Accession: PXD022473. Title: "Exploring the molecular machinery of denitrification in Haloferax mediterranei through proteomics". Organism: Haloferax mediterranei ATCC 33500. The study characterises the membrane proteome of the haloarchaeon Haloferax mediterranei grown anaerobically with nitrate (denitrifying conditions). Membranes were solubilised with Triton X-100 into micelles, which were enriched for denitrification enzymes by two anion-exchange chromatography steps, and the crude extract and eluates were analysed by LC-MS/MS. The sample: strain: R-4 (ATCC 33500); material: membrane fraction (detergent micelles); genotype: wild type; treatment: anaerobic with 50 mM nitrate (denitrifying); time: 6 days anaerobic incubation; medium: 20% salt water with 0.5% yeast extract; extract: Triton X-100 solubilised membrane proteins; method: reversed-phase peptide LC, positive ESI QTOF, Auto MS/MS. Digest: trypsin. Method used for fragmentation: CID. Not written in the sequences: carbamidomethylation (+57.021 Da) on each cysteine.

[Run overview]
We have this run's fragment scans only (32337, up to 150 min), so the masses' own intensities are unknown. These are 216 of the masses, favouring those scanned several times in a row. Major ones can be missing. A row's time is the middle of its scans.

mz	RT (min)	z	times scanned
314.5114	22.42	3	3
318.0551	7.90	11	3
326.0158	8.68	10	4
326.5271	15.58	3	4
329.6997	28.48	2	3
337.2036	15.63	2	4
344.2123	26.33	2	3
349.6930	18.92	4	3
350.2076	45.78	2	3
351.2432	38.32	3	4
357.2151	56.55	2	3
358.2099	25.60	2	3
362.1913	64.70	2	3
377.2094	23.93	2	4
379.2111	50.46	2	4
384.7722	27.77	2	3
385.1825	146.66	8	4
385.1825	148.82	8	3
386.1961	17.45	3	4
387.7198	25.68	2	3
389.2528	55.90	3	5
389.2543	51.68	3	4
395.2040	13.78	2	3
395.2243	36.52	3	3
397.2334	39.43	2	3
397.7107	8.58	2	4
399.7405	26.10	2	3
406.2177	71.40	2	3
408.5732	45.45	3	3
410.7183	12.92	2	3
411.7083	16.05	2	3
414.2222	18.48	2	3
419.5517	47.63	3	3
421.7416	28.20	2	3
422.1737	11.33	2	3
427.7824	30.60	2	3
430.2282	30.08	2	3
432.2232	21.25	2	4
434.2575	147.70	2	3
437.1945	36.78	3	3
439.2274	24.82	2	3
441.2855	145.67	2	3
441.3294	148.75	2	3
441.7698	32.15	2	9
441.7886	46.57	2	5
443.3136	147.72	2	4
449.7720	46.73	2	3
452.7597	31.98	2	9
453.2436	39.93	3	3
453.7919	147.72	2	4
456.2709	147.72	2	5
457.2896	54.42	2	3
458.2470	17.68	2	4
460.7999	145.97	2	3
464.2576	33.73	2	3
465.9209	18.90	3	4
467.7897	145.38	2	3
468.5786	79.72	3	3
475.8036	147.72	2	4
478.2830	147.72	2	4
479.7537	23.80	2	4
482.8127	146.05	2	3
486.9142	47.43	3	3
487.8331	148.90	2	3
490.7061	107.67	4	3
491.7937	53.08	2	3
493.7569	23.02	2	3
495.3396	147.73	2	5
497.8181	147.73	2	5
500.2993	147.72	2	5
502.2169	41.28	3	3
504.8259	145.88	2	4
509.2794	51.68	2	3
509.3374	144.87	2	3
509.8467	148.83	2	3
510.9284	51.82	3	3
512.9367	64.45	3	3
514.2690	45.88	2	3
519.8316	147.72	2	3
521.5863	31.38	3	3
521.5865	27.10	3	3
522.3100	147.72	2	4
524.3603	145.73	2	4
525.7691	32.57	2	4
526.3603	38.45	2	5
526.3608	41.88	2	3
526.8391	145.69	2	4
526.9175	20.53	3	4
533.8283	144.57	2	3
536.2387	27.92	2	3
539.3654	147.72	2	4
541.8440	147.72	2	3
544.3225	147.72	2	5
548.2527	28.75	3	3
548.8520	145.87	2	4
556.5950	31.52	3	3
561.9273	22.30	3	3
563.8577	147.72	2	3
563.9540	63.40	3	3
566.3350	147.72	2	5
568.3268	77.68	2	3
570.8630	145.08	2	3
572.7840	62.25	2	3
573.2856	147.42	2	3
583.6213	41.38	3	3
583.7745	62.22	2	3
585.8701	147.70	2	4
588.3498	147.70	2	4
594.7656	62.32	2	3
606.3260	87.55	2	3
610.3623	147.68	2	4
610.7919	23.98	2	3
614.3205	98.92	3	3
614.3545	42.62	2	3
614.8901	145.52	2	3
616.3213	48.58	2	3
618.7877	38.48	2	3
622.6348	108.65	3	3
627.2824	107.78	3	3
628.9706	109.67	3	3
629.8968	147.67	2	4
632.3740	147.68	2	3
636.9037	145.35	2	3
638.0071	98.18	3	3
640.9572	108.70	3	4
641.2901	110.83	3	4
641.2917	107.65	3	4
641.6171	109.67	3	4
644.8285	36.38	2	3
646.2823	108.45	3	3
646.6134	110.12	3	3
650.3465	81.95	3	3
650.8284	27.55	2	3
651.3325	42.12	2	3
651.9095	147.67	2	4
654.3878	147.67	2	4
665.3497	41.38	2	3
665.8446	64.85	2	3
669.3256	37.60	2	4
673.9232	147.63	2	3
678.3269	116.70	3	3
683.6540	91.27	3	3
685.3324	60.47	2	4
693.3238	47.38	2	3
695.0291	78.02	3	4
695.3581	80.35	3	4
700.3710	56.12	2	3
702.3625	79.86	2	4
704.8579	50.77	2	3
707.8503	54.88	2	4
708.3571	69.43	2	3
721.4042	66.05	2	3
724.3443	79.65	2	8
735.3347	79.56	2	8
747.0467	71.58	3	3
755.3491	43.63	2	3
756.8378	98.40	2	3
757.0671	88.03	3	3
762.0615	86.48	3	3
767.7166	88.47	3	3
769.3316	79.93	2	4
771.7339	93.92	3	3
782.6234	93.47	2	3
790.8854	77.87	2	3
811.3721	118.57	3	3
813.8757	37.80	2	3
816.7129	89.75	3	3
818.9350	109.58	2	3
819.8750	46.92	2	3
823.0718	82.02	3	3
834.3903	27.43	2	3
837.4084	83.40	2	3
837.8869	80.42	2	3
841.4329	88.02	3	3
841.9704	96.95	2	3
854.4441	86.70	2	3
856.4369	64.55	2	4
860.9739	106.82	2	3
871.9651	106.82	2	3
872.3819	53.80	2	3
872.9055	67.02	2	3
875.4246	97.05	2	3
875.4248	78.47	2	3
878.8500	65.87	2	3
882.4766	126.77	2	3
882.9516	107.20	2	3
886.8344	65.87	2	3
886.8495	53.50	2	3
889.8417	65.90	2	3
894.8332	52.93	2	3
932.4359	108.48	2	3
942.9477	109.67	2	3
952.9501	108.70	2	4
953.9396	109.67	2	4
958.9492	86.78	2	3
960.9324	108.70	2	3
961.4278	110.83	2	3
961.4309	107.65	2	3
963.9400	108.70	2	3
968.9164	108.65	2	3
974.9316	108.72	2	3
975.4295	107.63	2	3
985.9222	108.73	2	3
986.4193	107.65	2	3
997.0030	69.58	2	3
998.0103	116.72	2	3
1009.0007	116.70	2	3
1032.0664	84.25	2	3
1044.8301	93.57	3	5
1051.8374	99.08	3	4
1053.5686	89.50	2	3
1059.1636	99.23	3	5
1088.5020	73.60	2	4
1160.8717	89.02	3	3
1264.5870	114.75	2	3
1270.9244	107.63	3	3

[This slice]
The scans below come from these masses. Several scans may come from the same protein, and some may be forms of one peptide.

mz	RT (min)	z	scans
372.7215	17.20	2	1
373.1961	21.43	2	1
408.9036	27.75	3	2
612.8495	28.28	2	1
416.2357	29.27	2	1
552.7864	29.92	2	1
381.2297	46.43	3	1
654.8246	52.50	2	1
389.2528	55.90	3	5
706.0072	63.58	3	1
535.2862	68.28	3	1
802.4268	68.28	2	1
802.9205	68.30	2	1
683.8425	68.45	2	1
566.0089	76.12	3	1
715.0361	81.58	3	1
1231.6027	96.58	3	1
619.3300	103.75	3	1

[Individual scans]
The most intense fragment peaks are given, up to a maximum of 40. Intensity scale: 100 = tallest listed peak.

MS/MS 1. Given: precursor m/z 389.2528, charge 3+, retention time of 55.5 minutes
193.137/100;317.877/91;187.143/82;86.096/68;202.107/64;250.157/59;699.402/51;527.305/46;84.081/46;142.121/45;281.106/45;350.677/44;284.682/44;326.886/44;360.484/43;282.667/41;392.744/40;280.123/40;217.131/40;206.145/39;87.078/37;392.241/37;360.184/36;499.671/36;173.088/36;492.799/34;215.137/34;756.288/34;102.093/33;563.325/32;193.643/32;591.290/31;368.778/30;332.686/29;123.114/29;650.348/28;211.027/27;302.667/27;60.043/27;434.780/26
Plausible peptides: unknown

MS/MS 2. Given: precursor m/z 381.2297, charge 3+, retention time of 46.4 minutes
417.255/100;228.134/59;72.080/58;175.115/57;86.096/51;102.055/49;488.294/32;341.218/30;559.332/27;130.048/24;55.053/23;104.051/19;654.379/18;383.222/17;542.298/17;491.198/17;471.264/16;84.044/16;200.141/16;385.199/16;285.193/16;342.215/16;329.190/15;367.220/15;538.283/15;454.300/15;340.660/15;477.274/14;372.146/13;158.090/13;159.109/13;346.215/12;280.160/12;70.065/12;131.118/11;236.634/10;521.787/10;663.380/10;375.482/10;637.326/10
Plausible peptides: none found

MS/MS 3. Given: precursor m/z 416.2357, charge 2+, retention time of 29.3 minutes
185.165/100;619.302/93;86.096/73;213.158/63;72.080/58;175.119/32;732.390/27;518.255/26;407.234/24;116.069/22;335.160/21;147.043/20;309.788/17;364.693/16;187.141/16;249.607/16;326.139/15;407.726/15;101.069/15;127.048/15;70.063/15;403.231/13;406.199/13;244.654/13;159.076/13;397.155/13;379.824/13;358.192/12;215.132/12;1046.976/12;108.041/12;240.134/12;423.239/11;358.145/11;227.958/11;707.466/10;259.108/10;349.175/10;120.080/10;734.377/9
Plausible peptides:
- VLTDIDR (probable, 90%)
Source protein: ABC transporter permease (HFX_1852, I3R5P0)
Interpreted peaks:
185.165: a2
619.302: y5
86.096: imm(L/I)
213.158: b2
72.080: imm(V)
175.119: y1
732.390: y6
518.255: y4
407.234: precursor-H2O²⁺
407.726: precursor-NH3²⁺
403.231: y3
358.192: y6-NH3²⁺

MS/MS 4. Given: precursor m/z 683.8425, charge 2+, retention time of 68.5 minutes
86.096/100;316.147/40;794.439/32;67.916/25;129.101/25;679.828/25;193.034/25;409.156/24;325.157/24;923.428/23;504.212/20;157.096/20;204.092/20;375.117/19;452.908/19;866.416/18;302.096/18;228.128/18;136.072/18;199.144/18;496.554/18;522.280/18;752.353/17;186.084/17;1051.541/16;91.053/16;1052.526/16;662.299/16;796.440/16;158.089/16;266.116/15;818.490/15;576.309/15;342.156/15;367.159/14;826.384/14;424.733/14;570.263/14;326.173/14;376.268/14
Plausible peptides:
- SDLADAYLTIER (possible, 60%)
Source protein: ABC transporter permease (HFX_1852, I3R5P0), if the peptide is right
Interpreted peaks:
86.096: imm(L/I)
316.147: b3
794.439: y6
1051.541: y9
158.089: y1-NH3
424.733: y7-NH3²⁺

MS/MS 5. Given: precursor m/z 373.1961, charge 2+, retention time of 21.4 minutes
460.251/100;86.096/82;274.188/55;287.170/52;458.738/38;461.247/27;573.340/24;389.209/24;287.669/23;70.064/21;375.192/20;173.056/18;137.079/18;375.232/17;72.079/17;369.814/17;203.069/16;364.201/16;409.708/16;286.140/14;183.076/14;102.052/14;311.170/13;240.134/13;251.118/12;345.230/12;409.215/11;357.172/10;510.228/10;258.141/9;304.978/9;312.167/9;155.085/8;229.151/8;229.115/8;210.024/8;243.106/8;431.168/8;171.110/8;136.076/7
Plausible peptides:
- GDLADVR (probable, 90%)
Source protein: Translation initiation factor 6 (eif6, I3R0W0)
Interpreted peaks:
460.251: y4
86.096: imm(L/I)
274.188: y2
287.170: y5²⁺
573.340: y5
389.209: y3
173.056: b2
72.079: imm(V)
286.140: b3
357.172: b4
258.141: a3

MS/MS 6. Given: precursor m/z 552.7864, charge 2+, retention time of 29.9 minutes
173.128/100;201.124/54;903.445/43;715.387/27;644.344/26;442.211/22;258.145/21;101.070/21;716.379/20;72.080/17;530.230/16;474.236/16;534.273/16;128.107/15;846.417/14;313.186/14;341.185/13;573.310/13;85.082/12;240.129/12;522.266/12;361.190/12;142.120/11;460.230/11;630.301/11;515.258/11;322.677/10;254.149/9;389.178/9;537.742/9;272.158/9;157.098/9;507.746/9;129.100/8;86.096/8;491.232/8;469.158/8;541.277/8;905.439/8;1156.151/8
Plausible peptides:
- TVGMAAVANNR via the M+1 peak (confident, 99%)
Source protein: Translation initiation factor 6 (eif6, I3R0W0)
Interpreted peaks:
173.128: a2
201.124: b2
903.445: y9
715.387: y7
644.344: y6
442.211: b5-H2O
258.145: b3
72.080: imm(V)
474.236: y4
846.417: y8
313.186: AAVA internal
573.310: y5
361.190: a4
460.230: b5
322.677: y6²⁺
389.178: b4
157.098: VG internal

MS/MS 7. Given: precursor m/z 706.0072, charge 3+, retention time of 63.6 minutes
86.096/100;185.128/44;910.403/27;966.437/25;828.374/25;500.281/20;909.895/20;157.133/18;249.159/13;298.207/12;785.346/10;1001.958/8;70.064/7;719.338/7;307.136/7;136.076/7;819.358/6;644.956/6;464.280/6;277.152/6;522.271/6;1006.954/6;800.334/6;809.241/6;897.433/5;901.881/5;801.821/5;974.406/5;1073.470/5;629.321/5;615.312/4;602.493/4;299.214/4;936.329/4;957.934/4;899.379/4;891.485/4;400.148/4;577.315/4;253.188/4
Plausible peptides:
- LALYSMGAHVVDEDDGPQAK (confident, 99%)
Source protein: Protease HtpX homolog (htpX1, I3R0U4)
Interpreted peaks:
86.096: imm(L/I)
185.128: b2
910.403: y17²⁺ isotope
966.437: y18²⁺
828.374: y16²⁺
500.281: y5
909.895: y17²⁺
157.133: a2
249.159: LY-CO internal
298.207: b3
1001.958: y19²⁺
70.064: imm(P)
719.338: y14²⁺
136.076: imm(Y)
819.358: y16-H2O²⁺
277.152: LY internal
522.271: b10²⁺
974.406: y9
1073.470: y10
629.321: b12²⁺
615.312: y6
957.934: y18-NH3²⁺

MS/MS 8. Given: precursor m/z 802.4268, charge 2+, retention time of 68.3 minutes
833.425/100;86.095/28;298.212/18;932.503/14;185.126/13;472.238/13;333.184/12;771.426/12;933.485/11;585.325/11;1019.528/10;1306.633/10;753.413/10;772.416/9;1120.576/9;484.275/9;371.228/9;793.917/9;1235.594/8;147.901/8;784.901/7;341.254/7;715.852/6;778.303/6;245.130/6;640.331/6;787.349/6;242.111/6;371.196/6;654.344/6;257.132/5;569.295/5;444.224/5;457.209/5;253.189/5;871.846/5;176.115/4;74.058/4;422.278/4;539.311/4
Plausible peptides:
- IAIADTSVPNAFATGR (confident, 99%)
Source protein: Protease HtpX homolog (htpX1, I3R0U4)
Interpreted peaks:
833.425: y8
86.095: imm(L/I)
298.212: b3
932.503: y9
185.126: b2
333.184: y3
771.426: b8
585.325: b6
1019.528: y10
1306.633: y13
753.413: b8-H2O
1120.576: y11
484.275: b5
793.917: precursor-NH3²⁺
1235.594: y12
654.344: b7-H2O

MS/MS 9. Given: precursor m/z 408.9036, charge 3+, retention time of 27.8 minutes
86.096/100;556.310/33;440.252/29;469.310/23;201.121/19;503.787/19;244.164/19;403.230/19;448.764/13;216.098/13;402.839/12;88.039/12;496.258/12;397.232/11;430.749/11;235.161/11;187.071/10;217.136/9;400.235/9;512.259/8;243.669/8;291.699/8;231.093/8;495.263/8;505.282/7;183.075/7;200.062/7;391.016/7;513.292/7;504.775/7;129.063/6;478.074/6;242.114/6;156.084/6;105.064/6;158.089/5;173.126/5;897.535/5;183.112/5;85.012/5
Plausible peptides:
- LSQQADLPKPK (confident, 99%)
Source protein: Protease HtpX homolog (htpX1, I3R0U4)
Interpreted peaks:
86.096: imm(L/I)
556.310: y10²⁺
440.252: y8-NH3²⁺
469.310: y4
201.121: b2
503.787: y9-H2O²⁺
244.164: y2
403.230: precursor-NH3³⁺
448.764: y8²⁺
216.098: SQ internal
88.039: imm(D)
235.161: y4²⁺
187.071: AD internal
291.699: y5²⁺
173.126: a2
183.112: b2-H2O

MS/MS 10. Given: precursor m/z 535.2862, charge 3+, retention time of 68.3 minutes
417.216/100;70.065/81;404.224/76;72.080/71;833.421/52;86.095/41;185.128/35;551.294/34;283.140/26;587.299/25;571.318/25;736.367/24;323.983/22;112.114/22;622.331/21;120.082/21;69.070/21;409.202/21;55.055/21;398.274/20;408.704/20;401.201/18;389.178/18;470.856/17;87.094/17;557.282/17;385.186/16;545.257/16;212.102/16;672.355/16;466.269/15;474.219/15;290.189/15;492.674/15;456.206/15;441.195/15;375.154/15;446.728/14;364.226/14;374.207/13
Plausible peptides:
- IAIADTSVPNAFATGR (probable, 90%)
Source protein: Protease HtpX homolog (htpX1, I3R0U4)
Interpreted peaks:
417.216: y8²⁺
70.065: imm(P)
404.224: y4
72.080: imm(V)
833.421: y8
86.095: imm(L/I)
185.128: b2
551.294: y5
283.140: PNA internal
736.367: y7
622.331: y6
120.082: imm(F)
408.704: y8-NH3²⁺
401.201: IADT internal
212.102: PN internal
672.355: b7
466.269: b5-H2O

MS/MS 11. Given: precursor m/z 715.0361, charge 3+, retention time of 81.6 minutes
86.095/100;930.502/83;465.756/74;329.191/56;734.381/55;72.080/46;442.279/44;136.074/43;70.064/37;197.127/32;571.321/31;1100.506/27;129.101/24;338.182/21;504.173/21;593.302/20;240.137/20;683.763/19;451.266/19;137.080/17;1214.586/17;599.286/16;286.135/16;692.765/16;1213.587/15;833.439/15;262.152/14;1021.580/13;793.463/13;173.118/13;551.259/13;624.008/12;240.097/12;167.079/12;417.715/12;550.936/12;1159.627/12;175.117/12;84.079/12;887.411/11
Plausible peptides:
- EKEALEDAVDLPVYELPGR (probable, 90%)
Source protein: Translation initiation factor 6 (eif6, I3R0W0)
Interpreted peaks:
86.095: imm(L/I)
930.502: y8
465.756: y8²⁺
329.191: y3
734.381: y6
72.080: imm(V)
442.279: y4
136.074: imm(Y)
70.064: imm(P)
197.127: PV internal
571.321: y5
1100.506: b10
240.137: b2-H2O
1214.586: b11 isotope
1213.587: b11
833.439: y7
175.117: y1
84.079: imm(K-NH3)

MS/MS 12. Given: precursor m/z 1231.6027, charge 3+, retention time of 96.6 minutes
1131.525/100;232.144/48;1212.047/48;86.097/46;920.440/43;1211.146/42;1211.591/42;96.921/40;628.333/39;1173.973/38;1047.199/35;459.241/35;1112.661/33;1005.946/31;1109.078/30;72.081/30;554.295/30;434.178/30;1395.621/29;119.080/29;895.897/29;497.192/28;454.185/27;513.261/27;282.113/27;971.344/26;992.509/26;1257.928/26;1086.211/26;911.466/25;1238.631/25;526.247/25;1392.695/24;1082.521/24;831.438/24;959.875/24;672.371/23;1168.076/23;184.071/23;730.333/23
Plausible peptides:
- ADIGTINYGGPLVGSGLVSNDEGYIVGEDTTGPELGR (possible, 60%)
Source protein: Translation initiation factor 6 (eif6, I3R0W0), if the peptide is right
Interpreted peaks:
1131.525: y11
232.144: y2
86.097: imm(L/I)
1211.591: y24²⁺
628.333: y6
72.081: imm(V)
554.295: y5-NH3
895.897: y17-NH3²⁺

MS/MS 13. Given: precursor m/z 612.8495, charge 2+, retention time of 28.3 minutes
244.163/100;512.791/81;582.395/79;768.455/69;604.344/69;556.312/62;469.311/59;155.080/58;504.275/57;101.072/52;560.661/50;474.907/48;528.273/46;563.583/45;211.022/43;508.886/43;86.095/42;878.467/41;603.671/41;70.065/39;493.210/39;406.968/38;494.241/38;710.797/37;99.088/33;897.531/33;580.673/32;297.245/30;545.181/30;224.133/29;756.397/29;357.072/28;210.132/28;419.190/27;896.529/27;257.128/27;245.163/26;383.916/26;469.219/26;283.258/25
Same neutral mass as scan 9, in a different charge state. Recurring here: that scan's y2, y4 and y10²⁺.
Plausible peptides:
- LSQQADLPKPK (confident, 99%)
Source protein: Protease HtpX homolog (htpX1, I3R0U4)
Interpreted peaks:
244.163: y2
512.791: y9²⁺
582.395: y5
768.455: y7
604.344: precursor-NH3²⁺
556.312: y10²⁺
469.311: y4
504.275: y9-NH3²⁺
528.273: b5
86.095: imm(L/I)
70.065: imm(P)
756.397: b7
896.529: y8

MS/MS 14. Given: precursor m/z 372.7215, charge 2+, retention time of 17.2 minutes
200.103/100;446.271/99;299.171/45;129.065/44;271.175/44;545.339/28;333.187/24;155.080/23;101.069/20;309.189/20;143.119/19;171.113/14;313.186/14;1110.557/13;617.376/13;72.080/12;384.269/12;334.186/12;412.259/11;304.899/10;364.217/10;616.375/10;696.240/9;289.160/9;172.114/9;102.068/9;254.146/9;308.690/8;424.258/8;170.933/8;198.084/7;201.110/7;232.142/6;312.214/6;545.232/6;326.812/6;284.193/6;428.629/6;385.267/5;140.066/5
Plausible peptides:
- GAAVITGR (confident, 99%)
Source protein: Protease HtpX homolog (htpX1, I3R0U4)
Interpreted peaks:
200.103: b3
446.271: y4
299.171: b4
129.065: b2
271.175: a4
545.339: y5
333.187: y3
101.069: a2
143.119: AV-CO internal
171.113: AV internal
72.080: imm(V)
616.375: y6
308.690: y6²⁺
232.142: y2

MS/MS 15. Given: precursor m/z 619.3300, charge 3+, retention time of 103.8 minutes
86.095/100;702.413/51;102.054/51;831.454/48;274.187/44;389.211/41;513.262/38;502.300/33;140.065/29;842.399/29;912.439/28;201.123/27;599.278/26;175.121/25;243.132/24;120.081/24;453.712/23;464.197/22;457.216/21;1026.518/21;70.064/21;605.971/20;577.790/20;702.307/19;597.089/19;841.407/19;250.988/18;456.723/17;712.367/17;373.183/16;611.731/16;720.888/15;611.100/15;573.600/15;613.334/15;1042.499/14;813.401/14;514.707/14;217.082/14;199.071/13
Plausible peptides:
- SREPELEALESLLDVR (confident, 99%)
Source protein: Translation initiation factor 6 (eif6, I3R0W0)
Interpreted peaks:
86.095: imm(L/I)
702.413: y6
102.054: imm(E)
831.454: y7
274.187: y2
389.211: y3
513.262: b9²⁺
502.300: y4
912.439: b8
201.123: SL internal
599.278: b5
175.121: y1
243.132: EL internal
70.064: imm(P)
577.790: b10²⁺
841.407: b7
456.723: b8²⁺
712.367: b6
373.183: b3
613.334: precursor-H2O³⁺
217.082: ES internal
199.071: ES-H2O internal

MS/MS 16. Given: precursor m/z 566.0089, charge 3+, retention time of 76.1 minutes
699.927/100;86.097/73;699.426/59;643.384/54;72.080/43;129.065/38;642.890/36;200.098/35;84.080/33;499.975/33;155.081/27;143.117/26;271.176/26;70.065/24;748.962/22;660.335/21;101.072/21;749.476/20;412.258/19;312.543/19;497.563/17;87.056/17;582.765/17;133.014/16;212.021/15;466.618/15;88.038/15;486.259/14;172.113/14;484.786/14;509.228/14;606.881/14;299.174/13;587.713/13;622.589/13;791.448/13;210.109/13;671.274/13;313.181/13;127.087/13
Plausible peptides:
- GAAVITGRPSALASALLK (possible, 60%)
Source protein: Protease HtpX homolog (htpX1, I3R0U4), if the peptide is right
Interpreted peaks:
699.927: y14²⁺ isotope
86.097: imm(L/I)
699.426: y14²⁺
72.080: imm(V)
129.065: b2
642.890: y13²⁺
84.080: imm(K-NH3)
271.176: a4
70.065: imm(P)
748.962: y15²⁺
101.072: a2
412.258: b5
299.174: b4

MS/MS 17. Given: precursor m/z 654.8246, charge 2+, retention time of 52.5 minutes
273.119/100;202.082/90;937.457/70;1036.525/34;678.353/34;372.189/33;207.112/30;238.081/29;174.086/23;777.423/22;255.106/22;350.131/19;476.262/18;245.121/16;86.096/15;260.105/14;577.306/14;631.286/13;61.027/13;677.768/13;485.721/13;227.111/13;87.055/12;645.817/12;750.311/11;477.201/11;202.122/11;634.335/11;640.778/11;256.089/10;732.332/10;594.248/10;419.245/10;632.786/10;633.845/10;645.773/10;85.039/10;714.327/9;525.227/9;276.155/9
Plausible peptides:
- NSAVCVTTGLMR (confident, 99%)
Source protein: Protease HtpX homolog (htpX1, I3R0U4)
Interpreted peaks:
273.119: b3
202.082: b2
937.457: y8
1036.525: y9
678.353: y6
372.189: b4
174.086: a2
777.423: y7
255.106: b3-H2O
476.262: y4
245.121: a3
86.096: imm(L/I)
260.105: VC internal
577.306: y5
631.286: b6
87.055: a1
645.817: precursor-H2O²⁺
256.089: b3-NH3
732.332: b7
419.245: y3
714.327: b7-H2O

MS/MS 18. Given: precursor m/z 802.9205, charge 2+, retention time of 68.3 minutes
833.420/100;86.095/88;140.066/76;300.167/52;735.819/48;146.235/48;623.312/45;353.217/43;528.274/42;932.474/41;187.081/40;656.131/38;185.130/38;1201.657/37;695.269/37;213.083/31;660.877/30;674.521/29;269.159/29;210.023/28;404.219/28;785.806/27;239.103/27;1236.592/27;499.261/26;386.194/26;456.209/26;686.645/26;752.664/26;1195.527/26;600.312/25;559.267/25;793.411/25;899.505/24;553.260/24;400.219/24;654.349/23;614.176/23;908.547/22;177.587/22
Plausible peptides: unassigned

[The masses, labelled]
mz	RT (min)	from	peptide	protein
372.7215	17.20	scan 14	GAAVITGR	htpX1
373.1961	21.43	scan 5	GDLADVR	eif6
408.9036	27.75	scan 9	LSQQADLPKPK	htpX1
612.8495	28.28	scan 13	LSQQADLPKPK	htpX1
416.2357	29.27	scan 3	VLTDIDR	ABC transporter permease (I3R5P0)
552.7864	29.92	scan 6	TVGMAAVANNR via the M+1 peak	eif6
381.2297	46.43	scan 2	not assigned	-
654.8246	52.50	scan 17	NSAVCVTTGLMR	htpX1
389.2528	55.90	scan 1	not assigned	-
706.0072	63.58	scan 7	LALYSMGAHVVDEDDGPQAK	htpX1
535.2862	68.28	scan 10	IAIADTSVPNAFATGR	htpX1
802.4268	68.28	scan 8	IAIADTSVPNAFATGR	htpX1
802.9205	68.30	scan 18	not assigned	-
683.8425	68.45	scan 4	SDLADAYLTIER (uncertain)	ABC transporter permease (I3R5P0), if the peptide is right
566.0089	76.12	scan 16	GAAVITGRPSALASALLK (uncertain)	htpX1, if the peptide is right
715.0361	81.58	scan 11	EKEALEDAVDLPVYELPGR	eif6
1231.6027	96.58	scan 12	ADIGTINYGGPLVGSGLVSNDEGYIVGEDTTGPELGR (uncertain)	eif6, if the peptide is right
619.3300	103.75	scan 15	SREPELEALESLLDVR	eif6

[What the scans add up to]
- Scans 5, 6, 11 and 15: 4 peptides of Translation initiation factor 6 (eif6, I3R0W0). These scans cover residues 77-95, 135-152 and 160-175 of its 221 residues. Scan 12 may belong here too.
- Scans 7, 8, 9, 10, 13, 14 and 17: 5 peptides of Protease HtpX homolog (htpX1, I3R0U4). These scans cover residues 59-78, 87-113, 117-128 and 217-224 of its 293 residues. Scan 16 may belong here too.